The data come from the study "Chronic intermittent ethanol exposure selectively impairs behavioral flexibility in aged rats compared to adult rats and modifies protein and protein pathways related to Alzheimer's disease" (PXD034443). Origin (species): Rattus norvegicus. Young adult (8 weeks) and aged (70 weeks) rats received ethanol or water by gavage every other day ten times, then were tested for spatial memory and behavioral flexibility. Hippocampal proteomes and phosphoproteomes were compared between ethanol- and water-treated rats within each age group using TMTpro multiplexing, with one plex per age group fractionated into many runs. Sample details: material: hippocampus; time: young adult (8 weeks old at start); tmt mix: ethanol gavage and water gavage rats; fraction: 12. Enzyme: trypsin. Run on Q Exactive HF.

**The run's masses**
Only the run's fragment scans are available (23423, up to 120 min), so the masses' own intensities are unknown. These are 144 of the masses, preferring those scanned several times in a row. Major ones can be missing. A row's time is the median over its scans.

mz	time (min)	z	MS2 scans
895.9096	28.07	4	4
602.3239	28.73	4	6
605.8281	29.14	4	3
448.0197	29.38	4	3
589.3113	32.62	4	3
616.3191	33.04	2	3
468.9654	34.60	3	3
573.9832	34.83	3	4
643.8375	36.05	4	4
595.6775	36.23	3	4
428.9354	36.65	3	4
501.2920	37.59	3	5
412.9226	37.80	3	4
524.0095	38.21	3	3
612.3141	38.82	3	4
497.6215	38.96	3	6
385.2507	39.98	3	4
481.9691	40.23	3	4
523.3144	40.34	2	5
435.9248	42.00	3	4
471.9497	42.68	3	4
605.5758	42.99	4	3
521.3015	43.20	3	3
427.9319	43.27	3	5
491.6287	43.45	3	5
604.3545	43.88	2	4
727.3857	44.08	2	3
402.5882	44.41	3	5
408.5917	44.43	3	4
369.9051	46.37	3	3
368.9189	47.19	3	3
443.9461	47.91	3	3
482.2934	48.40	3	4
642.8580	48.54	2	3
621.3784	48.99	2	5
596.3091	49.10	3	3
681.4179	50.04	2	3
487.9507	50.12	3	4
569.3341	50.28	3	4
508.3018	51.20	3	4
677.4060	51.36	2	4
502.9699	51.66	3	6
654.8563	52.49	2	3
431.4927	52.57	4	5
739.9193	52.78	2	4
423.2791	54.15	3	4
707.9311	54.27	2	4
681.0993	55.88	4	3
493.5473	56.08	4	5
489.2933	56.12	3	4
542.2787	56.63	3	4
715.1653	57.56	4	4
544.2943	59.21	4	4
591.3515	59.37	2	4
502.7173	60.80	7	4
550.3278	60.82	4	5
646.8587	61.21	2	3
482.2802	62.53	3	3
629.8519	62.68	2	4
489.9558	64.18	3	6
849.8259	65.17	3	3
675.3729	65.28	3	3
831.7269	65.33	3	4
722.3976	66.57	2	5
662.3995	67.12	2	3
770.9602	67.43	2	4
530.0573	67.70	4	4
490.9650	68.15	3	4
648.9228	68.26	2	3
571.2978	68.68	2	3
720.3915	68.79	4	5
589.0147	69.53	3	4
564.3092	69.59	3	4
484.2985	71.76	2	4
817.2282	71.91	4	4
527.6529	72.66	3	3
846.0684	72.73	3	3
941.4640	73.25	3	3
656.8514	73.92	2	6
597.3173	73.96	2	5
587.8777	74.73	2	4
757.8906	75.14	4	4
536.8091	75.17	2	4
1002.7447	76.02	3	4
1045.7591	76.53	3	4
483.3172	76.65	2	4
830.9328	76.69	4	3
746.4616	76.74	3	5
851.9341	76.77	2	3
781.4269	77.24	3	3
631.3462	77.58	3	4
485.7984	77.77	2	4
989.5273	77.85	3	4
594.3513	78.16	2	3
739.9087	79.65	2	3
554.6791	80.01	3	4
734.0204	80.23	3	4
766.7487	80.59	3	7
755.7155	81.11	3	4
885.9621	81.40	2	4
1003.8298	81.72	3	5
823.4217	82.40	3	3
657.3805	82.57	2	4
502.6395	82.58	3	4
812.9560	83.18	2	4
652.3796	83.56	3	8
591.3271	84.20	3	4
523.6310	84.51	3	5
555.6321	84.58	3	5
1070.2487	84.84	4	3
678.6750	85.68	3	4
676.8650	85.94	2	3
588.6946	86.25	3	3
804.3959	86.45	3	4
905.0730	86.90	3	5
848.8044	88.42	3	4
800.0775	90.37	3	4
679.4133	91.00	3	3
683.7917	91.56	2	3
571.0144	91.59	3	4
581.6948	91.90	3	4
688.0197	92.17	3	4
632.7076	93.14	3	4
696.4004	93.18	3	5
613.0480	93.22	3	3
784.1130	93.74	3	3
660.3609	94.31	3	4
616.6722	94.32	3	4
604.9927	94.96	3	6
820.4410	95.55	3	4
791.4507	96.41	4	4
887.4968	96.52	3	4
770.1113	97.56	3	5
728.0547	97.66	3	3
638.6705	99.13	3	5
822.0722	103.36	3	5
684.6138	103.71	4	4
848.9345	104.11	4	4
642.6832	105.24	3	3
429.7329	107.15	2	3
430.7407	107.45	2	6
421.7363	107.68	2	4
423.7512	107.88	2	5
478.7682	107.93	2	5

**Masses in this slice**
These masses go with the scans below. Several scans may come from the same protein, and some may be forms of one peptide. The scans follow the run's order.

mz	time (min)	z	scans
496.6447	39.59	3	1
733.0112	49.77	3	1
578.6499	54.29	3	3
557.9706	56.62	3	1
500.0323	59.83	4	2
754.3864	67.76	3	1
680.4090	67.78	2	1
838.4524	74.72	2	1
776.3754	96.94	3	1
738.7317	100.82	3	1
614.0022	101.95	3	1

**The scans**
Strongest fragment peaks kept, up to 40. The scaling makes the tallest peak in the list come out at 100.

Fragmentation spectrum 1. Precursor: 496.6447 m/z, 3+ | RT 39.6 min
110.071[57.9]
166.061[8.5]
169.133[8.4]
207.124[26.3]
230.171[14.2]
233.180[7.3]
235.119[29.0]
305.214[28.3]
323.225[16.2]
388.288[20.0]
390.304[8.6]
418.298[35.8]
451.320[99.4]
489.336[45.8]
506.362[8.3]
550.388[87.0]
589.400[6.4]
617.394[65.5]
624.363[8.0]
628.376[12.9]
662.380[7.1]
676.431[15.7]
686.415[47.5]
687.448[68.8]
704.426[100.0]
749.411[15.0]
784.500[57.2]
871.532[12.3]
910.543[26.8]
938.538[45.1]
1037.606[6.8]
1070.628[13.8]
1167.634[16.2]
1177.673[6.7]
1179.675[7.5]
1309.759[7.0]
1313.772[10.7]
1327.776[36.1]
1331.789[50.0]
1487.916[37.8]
Proposed peptide: (+304.21)-LAQSPHVK(+304.21) - confident
From: Trifunctional purine biosynthetic protein adenosine-3 (Gart, A6JLG8)
Peak labels:
110.071[57.9] Imm-H
166.061[8.5] n/a
169.133[8.4] n/a
207.124[26.3] int. PH-CO
230.171[14.2] n/a
233.180[7.3] n/a
235.119[29.0] int. PH
305.214[28.3] tag ion
323.225[16.2] n/a
388.288[20.0] n/a
390.304[8.6] a1
418.298[35.8] b1
451.320[99.4] y1
489.336[45.8] b2
506.362[8.3] n/a
550.388[87.0] y2
589.400[6.4] a3
617.394[65.5] b3
624.363[8.0] n/a
628.376[12.9] n/a
662.380[7.1] n/a
676.431[15.7] a4
686.415[47.5] b4-H2O
687.448[68.8] y3
704.426[100.0] b4
749.411[15.0] n/a
784.500[57.2] y4
871.532[12.3] y5
910.543[26.8] a6
938.538[45.1] b6
1037.606[6.8] b7
1070.628[13.8] y7
1167.634[16.2] n/a
1177.673[6.7] n/a
1179.675[7.5] n/a
1309.759[7.0] n/a
1313.772[10.7] n/a
1327.776[36.1] n/a
1331.789[50.0] n/a
1487.916[37.8] parent

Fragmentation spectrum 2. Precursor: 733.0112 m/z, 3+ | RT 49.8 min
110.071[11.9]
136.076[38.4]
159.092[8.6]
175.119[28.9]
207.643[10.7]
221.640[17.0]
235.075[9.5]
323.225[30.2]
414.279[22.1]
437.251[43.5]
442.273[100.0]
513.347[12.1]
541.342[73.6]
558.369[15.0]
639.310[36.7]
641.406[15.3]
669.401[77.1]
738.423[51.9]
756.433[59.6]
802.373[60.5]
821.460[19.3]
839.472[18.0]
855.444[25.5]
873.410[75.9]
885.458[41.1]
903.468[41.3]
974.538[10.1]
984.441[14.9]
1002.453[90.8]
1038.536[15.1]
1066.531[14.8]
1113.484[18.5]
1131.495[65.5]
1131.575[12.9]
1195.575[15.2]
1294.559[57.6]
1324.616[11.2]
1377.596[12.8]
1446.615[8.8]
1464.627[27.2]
Proposed peptide: (+304.21)-HVQSM(+15.99)YEEAYSDYVR - confident
From: Tetraspanin-2 (Tspan2, Q9JJW1)
Peak labels:
110.071[11.9] Imm-H
136.076[38.4] Imm-Y
159.092[8.6] n/a
175.119[28.9] y1
207.643[10.7] n/a
221.640[17.0] b1++
235.075[9.5] int. SM(+15.99)
323.225[30.2] n/a
414.279[22.1] a1
437.251[43.5] y3
442.273[100.0] b1
513.347[12.1] a2
541.342[73.6] b2
558.369[15.0] n/a
639.310[36.7] y5
641.406[15.3] a3
669.401[77.1] b3
738.423[51.9] b4-H2O
756.433[59.6] b4
802.373[60.5] y6
821.460[19.3] n/a
839.472[18.0] b5-CH4SO
855.444[25.5] n/a
873.410[75.9] y7
885.458[41.1] b5-H2O
903.468[41.3] b5
974.538[10.1] n/a
984.441[14.9] y8-H2O
1002.453[90.8] y8
1038.536[15.1] a6
1066.531[14.8] b6
1113.484[18.5] y9-H2O
1131.495[65.5] y9
1131.575[12.9] b7-CH4SO
1195.575[15.2] b7
1294.559[57.6] y10
1324.616[11.2] b8
1377.596[12.8] y11-CH4SO
1446.615[8.8] n/a
1464.627[27.2] y12-CH4SO

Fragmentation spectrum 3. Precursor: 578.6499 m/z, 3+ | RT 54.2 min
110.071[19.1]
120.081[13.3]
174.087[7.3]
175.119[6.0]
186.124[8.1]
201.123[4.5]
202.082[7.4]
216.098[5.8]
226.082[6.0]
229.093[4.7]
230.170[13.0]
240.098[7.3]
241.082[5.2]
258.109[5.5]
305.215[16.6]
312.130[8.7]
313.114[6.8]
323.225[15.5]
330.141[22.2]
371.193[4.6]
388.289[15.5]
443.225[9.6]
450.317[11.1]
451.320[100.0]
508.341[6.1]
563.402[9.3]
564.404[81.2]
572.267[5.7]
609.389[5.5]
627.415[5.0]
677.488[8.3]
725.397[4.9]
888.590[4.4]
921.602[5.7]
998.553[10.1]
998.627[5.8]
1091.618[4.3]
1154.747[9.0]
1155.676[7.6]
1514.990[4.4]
Proposed peptide: NSQLEQENNLLK(+304.21) - confident
From: TSC22 domain family protein 1 (Tsc22d1, P62501)
Peak labels:
110.071[19.1] n/a
120.081[13.3] n/a
174.087[7.3] a2
175.119[6.0] n/a
186.124[8.1] n/a
201.123[4.5] n/a
202.082[7.4] b2
216.098[5.8] int. SQ
226.082[6.0] n/a
229.093[4.7] int. NN
230.170[13.0] n/a
240.098[7.3] int. EQ-H2O
241.082[5.2] n/a
258.109[5.5] int. EQ
305.215[16.6] tag ion
312.130[8.7] b3-H2O
313.114[6.8] b3-NH3
323.225[15.5] n/a
330.141[22.2] b3
371.193[4.6] int. QLE
388.289[15.5] n/a
443.225[9.6] b4
450.317[11.1] n/a
451.320[100.0] y1
508.341[6.1] n/a
563.402[9.3] n/a
564.404[81.2] y2
572.267[5.7] b5
609.389[5.5] n/a
627.415[5.0] n/a
677.488[8.3] y3
725.397[4.9] n/a
888.590[4.4] n/a
921.602[5.7] n/a
998.553[10.1] n/a
998.627[5.8] n/a
1091.618[4.3] n/a
1154.747[9.0] n/a
1155.676[7.6] n/a
1514.990[4.4] n/a

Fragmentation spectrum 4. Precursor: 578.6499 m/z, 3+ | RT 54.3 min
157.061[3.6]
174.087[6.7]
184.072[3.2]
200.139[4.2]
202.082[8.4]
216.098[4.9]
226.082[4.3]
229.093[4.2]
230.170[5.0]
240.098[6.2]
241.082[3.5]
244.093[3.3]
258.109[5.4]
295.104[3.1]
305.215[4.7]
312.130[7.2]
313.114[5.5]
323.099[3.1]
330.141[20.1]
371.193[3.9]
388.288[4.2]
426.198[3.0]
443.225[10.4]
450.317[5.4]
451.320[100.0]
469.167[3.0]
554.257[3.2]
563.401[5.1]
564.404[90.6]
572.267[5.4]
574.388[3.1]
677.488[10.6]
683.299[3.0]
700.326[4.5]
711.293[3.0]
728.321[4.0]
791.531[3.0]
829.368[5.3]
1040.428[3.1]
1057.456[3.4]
The same precursor as scan 3 and at about the same time. Recurring here: that scan's b2, b3, b4, b5, y1, y2 and y3.
Proposed peptide: NSQLEQENNLLK(+304.21) - confident
From: TSC22 domain family protein 1 (Tsc22d1, P62501)
Peak labels:
157.061[3.6] n/a
174.087[6.7] a2
184.072[3.2] b2-H2O
200.139[4.2] n/a
202.082[8.4] b2
216.098[4.9] int. SQ
226.082[4.3] int. EN-H2O
229.093[4.2] int. NN
230.170[5.0] n/a
240.098[6.2] int. EQ-H2O
241.082[3.5] n/a
244.093[3.3] int. EN
258.109[5.4] int. EQ
295.104[3.1] n/a
305.215[4.7] tag ion
312.130[7.2] b3-H2O
313.114[5.5] b3-NH3
323.099[3.1] n/a
330.141[20.1] b3
371.193[3.9] int. QLE
388.288[4.2] n/a
426.198[3.0] b4-NH3
443.225[10.4] b4
450.317[5.4] n/a
451.320[100.0] y1
469.167[3.0] n/a
554.257[3.2] b5-H2O
563.401[5.1] n/a
564.404[90.6] y2
572.267[5.4] b5
574.388[3.1] n/a
677.488[10.6] y3
683.299[3.0] b6-NH3
700.326[4.5] b6
711.293[3.0] n/a
728.321[4.0] n/a
791.531[3.0] y4
829.368[5.3] b7
1040.428[3.1] b9-NH3
1057.456[3.4] b9

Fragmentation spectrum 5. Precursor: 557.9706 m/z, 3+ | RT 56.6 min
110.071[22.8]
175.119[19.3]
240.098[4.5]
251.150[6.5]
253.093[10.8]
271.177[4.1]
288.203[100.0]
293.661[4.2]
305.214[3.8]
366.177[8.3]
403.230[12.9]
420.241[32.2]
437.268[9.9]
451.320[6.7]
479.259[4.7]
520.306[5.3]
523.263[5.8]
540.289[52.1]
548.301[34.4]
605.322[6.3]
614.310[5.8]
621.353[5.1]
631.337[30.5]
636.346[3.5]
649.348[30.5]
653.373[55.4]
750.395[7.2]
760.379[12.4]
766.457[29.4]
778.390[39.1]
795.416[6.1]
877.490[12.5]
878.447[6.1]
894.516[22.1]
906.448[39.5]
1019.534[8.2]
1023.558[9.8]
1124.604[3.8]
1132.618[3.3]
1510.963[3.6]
Proposed peptide: (+304.21)-DQTEQILHDIR - confident
From: Trifunctional purine biosynthetic protein adenosine-3 (Gart, A6JLG8)
Peak labels:
110.071[22.8] Imm-H
175.119[19.3] y1
240.098[4.5] n/a
251.150[6.5] int. LH
253.093[10.8] int. HD
271.177[4.1] y2-NH3
288.203[100.0] y2
293.661[4.2] n/a
305.214[3.8] tag ion
366.177[8.3] int. LHD
403.230[12.9] y3
420.241[32.2] b1
437.268[9.9] n/a
451.320[6.7] n/a
479.259[4.7] int. ILHD
520.306[5.3] a2
523.263[5.8] y4-NH3
540.289[52.1] y4
548.301[34.4] b2
605.322[6.3] n/a
614.310[5.8] n/a
621.353[5.1] a3
631.337[30.5] b3-H2O
636.346[3.5] y5-NH3
649.348[30.5] b3
653.373[55.4] y5
750.395[7.2] a4
760.379[12.4] b4-H2O
766.457[29.4] y6
778.390[39.1] b4
795.416[6.1] n/a
877.490[12.5] y7-NH3
878.447[6.1] n/a
894.516[22.1] y7
906.448[39.5] b5
1019.534[8.2] b6
1023.558[9.8] y8
1124.604[3.8] y9
1132.618[3.3] b7
1510.963[3.6] n/a

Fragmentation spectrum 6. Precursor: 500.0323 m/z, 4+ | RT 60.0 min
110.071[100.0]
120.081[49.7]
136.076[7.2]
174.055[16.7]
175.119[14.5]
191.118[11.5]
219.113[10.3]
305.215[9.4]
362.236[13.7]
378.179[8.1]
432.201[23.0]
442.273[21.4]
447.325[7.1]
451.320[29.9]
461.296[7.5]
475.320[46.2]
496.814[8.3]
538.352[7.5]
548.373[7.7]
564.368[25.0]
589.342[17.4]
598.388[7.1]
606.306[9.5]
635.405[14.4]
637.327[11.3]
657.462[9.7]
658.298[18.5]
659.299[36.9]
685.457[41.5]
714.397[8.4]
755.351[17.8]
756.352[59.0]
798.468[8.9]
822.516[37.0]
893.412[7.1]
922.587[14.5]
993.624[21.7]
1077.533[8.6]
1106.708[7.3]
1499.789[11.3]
Proposed peptide: (+304.21)-GLPLHVALHPPEPC(+57.02)R - confident
From: Transmembrane protein 132A (Tmem132a, Q80WF4)
Peak labels:
110.071[100.0] Imm-H
120.081[49.7] n/a
136.076[7.2] n/a
174.055[16.7] n/a
175.119[14.5] y1
191.118[11.5] n/a
219.113[10.3] n/a
305.215[9.4] tag ion
362.236[13.7] b1
378.179[8.1] y6++
432.201[23.0] y3
442.273[21.4] n/a
447.325[7.1] a2
451.320[29.9] n/a
461.296[7.5] b6++
475.320[46.2] b2
496.814[8.3] b7++
538.352[7.5] n/a
548.373[7.7] n/a
564.368[25.0] n/a
589.342[17.4] n/a
598.388[7.1] n/a
606.306[9.5] n/a
635.405[14.4] n/a
637.327[11.3] n/a
657.462[9.7] a4
658.298[18.5] y5
659.299[36.9] n/a
685.457[41.5] b4
714.397[8.4] n/a
755.351[17.8] y6
756.352[59.0] n/a
798.468[8.9] n/a
822.516[37.0] b5
893.412[7.1] n/a
922.587[14.5] n/a
993.624[21.7] n/a
1077.533[8.6] n/a
1106.708[7.3] n/a
1499.789[11.3] n/a

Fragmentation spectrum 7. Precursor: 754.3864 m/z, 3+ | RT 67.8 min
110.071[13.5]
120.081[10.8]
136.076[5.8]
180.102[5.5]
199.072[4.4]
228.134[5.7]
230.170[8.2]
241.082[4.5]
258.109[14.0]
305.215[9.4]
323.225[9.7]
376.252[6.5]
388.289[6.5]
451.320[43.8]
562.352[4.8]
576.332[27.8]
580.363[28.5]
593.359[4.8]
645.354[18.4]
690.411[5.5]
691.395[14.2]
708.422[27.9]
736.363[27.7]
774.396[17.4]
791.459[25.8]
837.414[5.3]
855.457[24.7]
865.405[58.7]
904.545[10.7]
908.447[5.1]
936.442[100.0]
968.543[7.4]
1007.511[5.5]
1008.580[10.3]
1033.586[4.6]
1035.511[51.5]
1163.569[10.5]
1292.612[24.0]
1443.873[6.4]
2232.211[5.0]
Proposed peptide: (+304.21)-AEAC(+57.02)EAVQEIM(+15.99)QEK(+304.21) as its M+1 isotope - confident
From: Trifunctional purine biosynthetic protein adenosine-3 (Gart, A6JLG8)
Peak labels:
110.071[13.5] n/a
120.081[10.8] n/a
136.076[5.8] n/a
180.102[5.5] n/a
199.072[4.4] n/a
228.134[5.7] int. VQ
230.170[8.2] n/a
241.082[4.5] n/a
258.109[14.0] int. QE
305.215[9.4] tag ion
323.225[9.7] n/a
376.252[6.5] b1
388.289[6.5] n/a
451.320[43.8] y1
562.352[4.8] y2-H2O
576.332[27.8] b3
580.363[28.5] y2
593.359[4.8] n/a
645.354[18.4] n/a
690.411[5.5] y3-H2O
691.395[14.2] y3-NH3
708.422[27.9] y3
736.363[27.7] b4
774.396[17.4] n/a
791.459[25.8] y4-CH4SO
837.414[5.3] a5
855.457[24.7] y4
865.405[58.7] b5
904.545[10.7] y5-CH4SO
908.447[5.1] a6
936.442[100.0] b6
968.543[7.4] y5
1007.511[5.5] a7
1008.580[10.3] n/a
1033.586[4.6] y6-CH4SO
1035.511[51.5] b7
1163.569[10.5] b8
1292.612[24.0] b9
1443.873[6.4] n/a
2232.211[5.0] n/a

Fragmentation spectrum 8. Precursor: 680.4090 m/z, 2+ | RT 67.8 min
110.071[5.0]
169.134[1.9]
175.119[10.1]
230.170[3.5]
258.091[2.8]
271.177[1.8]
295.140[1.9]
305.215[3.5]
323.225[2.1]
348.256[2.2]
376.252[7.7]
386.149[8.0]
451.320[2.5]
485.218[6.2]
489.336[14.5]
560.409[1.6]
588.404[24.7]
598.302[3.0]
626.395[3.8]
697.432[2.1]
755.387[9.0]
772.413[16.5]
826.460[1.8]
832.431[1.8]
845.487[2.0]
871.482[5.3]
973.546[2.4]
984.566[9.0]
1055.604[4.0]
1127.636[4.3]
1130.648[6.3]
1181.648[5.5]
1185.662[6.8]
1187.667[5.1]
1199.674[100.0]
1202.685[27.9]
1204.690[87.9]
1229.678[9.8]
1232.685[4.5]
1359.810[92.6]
Proposed peptide: (+304.21)-ALVPC(+57.02)QVLR - confident
From: Similar to Aig1 protein (Predicted) (Aig1, A6JP64)
Peak labels:
110.071[5.0] n/a
169.134[1.9] n/a
175.119[10.1] y1
230.170[3.5] n/a
258.091[2.8] n/a
271.177[1.8] y2-NH3
295.140[1.9] n/a
305.215[3.5] tag ion
323.225[2.1] n/a
348.256[2.2] a1
376.252[7.7] b1
386.149[8.0] int. PC(+57.02)Q
451.320[2.5] n/a
485.218[6.2] int. VPC(+57.02)Q
489.336[14.5] b2
560.409[1.6] a3
588.404[24.7] b3
598.302[3.0] int. PC(+57.02)QVL
626.395[3.8] n/a
697.432[2.1] n/a
755.387[9.0] y6-NH3
772.413[16.5] y6
826.460[1.8] n/a
832.431[1.8] n/a
845.487[2.0] b5
871.482[5.3] y7
973.546[2.4] b6
984.566[9.0] y8
1055.604[4.0] n/a
1127.636[4.3] n/a
1130.648[6.3] n/a
1181.648[5.5] n/a
1185.662[6.8] n/a
1187.667[5.1] n/a
1199.674[100.0] n/a
1202.685[27.9] n/a
1204.690[87.9] n/a
1229.678[9.8] n/a
1232.685[4.5] n/a
1359.810[92.6] parent

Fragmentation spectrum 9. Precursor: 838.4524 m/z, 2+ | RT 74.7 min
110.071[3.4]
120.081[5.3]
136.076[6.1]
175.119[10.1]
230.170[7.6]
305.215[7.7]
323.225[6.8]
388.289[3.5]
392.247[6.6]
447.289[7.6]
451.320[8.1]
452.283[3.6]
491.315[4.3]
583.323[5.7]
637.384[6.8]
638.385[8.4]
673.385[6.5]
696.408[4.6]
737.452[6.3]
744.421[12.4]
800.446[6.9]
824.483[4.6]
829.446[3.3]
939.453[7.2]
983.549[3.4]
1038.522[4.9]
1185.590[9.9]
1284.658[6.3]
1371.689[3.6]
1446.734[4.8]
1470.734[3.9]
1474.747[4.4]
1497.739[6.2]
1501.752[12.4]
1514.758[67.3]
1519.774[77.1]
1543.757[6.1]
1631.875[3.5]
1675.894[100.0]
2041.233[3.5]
Proposed peptide: (+304.21)-SVFVSFTTQAER - confident
From: FRY microtubule binding protein (Fry, A0A096MKB4)
Peak labels:
110.071[3.4] n/a
120.081[5.3] Imm-F
136.076[6.1] n/a
175.119[10.1] y1
230.170[7.6] n/a
305.215[7.7] tag ion
323.225[6.8] n/a
388.289[3.5] n/a
392.247[6.6] b1
447.289[7.6] n/a
451.320[8.1] n/a
452.283[3.6] n/a
491.315[4.3] b2
583.323[5.7] n/a
637.384[6.8] n/a
638.385[8.4] b3
673.385[6.5] n/a
696.408[4.6] n/a
737.452[6.3] b4
744.421[12.4] n/a
800.446[6.9] n/a
824.483[4.6] b5
829.446[3.3] parent-H2O++
939.453[7.2] y8
983.549[3.4] n/a
1038.522[4.9] y9
1185.590[9.9] y10
1284.658[6.3] y11
1371.689[3.6] n/a
1446.734[4.8] n/a
1470.734[3.9] n/a
1474.747[4.4] n/a
1497.739[6.2] n/a
1501.752[12.4] n/a
1514.758[67.3] n/a
1519.774[77.1] n/a
1543.757[6.1] n/a
1631.875[3.5] n/a
1675.894[100.0] parent
2041.233[3.5] n/a

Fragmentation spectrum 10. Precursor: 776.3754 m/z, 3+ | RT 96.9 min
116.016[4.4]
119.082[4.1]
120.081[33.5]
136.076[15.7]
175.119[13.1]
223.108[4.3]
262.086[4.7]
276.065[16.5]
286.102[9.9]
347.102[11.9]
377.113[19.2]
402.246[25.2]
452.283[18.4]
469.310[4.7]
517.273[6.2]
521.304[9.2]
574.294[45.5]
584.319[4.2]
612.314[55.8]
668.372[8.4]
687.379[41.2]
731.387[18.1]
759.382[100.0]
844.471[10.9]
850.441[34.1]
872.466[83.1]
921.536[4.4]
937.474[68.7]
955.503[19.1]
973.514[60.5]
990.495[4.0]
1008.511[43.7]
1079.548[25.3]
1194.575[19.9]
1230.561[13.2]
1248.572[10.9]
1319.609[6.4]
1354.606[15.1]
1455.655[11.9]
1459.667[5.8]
Proposed peptide: (+304.21)-FC(+57.02)FLTC(+57.02)DAASYLGDNLR - confident
From: FRY microtubule binding protein (Fry, A0A096MKB4)
Peak labels:
116.016[4.4] n/a
119.082[4.1] n/a
120.081[33.5] Imm-F
136.076[15.7] Imm-Y
175.119[13.1] y1
223.108[4.3] n/a
262.086[4.7] int. TC(+57.02)
276.065[16.5] int. C(+57.02)D
286.102[9.9] n/a
347.102[11.9] int. C(+57.02)DA
377.113[19.2] int. TC(+57.02)D
402.246[25.2] y3
452.283[18.4] b1
469.310[4.7] n/a
517.273[6.2] y4
521.304[9.2] n/a
574.294[45.5] y5
584.319[4.2] a2
612.314[55.8] b2
668.372[8.4] n/a
687.379[41.2] y6
731.387[18.1] a3
759.382[100.0] b3
844.471[10.9] a4
850.441[34.1] y7
872.466[83.1] b4
921.536[4.4] n/a
937.474[68.7] y8
955.503[19.1] b5-H2O
973.514[60.5] b5
990.495[4.0] y9-H2O
1008.511[43.7] y9
1079.548[25.3] y10
1194.575[19.9] y11
1230.561[13.2] b7-H2O
1248.572[10.9] b7
1319.609[6.4] b8
1354.606[15.1] y12
1455.655[11.9] y13
1459.667[5.8] b10-H2O

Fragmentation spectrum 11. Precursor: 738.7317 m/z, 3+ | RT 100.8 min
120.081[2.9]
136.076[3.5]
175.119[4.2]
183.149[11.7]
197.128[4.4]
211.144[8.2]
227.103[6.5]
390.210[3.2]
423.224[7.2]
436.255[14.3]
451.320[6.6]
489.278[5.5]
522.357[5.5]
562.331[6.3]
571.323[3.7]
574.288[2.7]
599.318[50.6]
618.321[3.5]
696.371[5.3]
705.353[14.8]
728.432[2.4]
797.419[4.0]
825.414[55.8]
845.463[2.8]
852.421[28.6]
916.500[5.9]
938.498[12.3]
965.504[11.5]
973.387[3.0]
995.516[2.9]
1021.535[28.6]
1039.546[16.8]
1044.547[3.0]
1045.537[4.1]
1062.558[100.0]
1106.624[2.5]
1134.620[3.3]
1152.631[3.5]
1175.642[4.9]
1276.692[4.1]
Proposed peptide: (+304.21)-MYPELTLPLFSEVSQR - confident
From: FRY microtubule binding protein (Fry, A0A096MKB4)
Peak labels:
120.081[2.9] Imm-F
136.076[3.5] Imm-Y
175.119[4.2] y1
183.149[11.7] int. LP-CO
197.128[4.4] n/a
211.144[8.2] int. LP
227.103[6.5] int. PE
390.210[3.2] y3
423.224[7.2] n/a
436.255[14.3] b1
451.320[6.6] n/a
489.278[5.5] y4
522.357[5.5] n/a
562.331[6.3] n/a
571.323[3.7] a2
574.288[2.7] int. PLFSE
599.318[50.6] b2
618.321[3.5] y5
696.371[5.3] b3
705.353[14.8] y6
728.432[2.4] n/a
797.419[4.0] a4
825.414[55.8] b4
845.463[2.8] n/a
852.421[28.6] y7
916.500[5.9] n/a
938.498[12.3] b5
965.504[11.5] y8
973.387[3.0] n/a
995.516[2.9] n/a
1021.535[28.6] b6-H2O
1039.546[16.8] b6
1044.547[3.0] y9-H2O
1045.537[4.1] y9-NH3
1062.558[100.0] y9
1106.624[2.5] n/a
1134.620[3.3] b7-H2O
1152.631[3.5] b7
1175.642[4.9] y10
1276.692[4.1] y11

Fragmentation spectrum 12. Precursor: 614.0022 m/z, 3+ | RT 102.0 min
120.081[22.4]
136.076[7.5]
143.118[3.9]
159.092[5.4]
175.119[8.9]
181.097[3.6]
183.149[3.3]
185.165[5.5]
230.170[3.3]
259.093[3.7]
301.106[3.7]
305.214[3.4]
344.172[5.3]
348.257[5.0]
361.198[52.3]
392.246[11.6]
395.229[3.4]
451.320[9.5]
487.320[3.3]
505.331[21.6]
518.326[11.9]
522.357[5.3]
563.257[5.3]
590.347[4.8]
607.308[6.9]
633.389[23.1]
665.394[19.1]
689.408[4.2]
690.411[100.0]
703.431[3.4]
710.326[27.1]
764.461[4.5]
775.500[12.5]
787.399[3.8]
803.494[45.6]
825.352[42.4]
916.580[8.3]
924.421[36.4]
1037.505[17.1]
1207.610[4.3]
Proposed peptide: (+304.21)-SLQGLLVDFSDWR - confident
From: FRY microtubule binding protein (Fry, A0A096MKB4)
Peak labels:
120.081[22.4] Imm-F
136.076[7.5] n/a
143.118[3.9] n/a
159.092[5.4] Imm-W
175.119[8.9] y1
181.097[3.6] n/a
183.149[3.3] n/a
185.165[5.5] n/a
230.170[3.3] n/a
259.093[3.7] n/a
301.106[3.7] n/a
305.214[3.4] tag ion
344.172[5.3] y2-NH3
348.257[5.0] n/a
361.198[52.3] y2
392.246[11.6] b1
395.229[3.4] n/a
451.320[9.5] n/a
487.320[3.3] b2-H2O
505.331[21.6] b2
518.326[11.9] n/a
522.357[5.3] n/a
563.257[5.3] y4
590.347[4.8] n/a
607.308[6.9] n/a
633.389[23.1] b3
665.394[19.1] n/a
689.408[4.2] n/a
690.411[100.0] b4
703.431[3.4] n/a
710.326[27.1] y5
764.461[4.5] n/a
775.500[12.5] a5
787.399[3.8] n/a
803.494[45.6] b5
825.352[42.4] y6
916.580[8.3] b6
924.421[36.4] y7
1037.505[17.1] y8
1207.610[4.3] y10

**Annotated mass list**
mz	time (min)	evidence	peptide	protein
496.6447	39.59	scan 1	(+304.21)-LAQSPHVK(+304.21)	Gart
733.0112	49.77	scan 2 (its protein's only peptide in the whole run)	(+304.21)-HVQSM(+15.99)YEEAYSDYVR	Tspan2 (rests on one peptide)
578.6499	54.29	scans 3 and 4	NSQLEQENNLLK(+304.21)	Tsc22d1
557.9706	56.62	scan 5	(+304.21)-DQTEQILHDIR	Gart
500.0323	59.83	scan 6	(+304.21)-GLPLHVALHPPEPC(+57.02)R	Tmem132a
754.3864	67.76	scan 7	(+304.21)-AEAC(+57.02)EAVQEIM(+15.99)QEK(+304.21) as its M+1 isotope	Gart
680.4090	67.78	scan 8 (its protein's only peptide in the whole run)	(+304.21)-ALVPC(+57.02)QVLR	Aig1 (rests on one peptide)
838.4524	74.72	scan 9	(+304.21)-SVFVSFTTQAER	Fry
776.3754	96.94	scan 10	(+304.21)-FC(+57.02)FLTC(+57.02)DAASYLGDNLR	Fry
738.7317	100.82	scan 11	(+304.21)-MYPELTLPLFSEVSQR	Fry
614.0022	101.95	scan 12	(+304.21)-SLQGLLVDFSDWR	Fry

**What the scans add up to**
- Scans 1, 5 and 7: 3 peptides of Trifunctional purine biosynthetic protein adenosine-3 (Gart, A6JLG8). These scans cover residues 21-28, 165-178 and 744-754 of its 1010 residues.
- Scans 9, 10, 11 and 12: 4 peptides of FRY microtubule binding protein (Fry, A0A096MKB4). These scans cover residues 114-125, 692-704, 1373-1388 and 2761-2777 of its 3056 residues.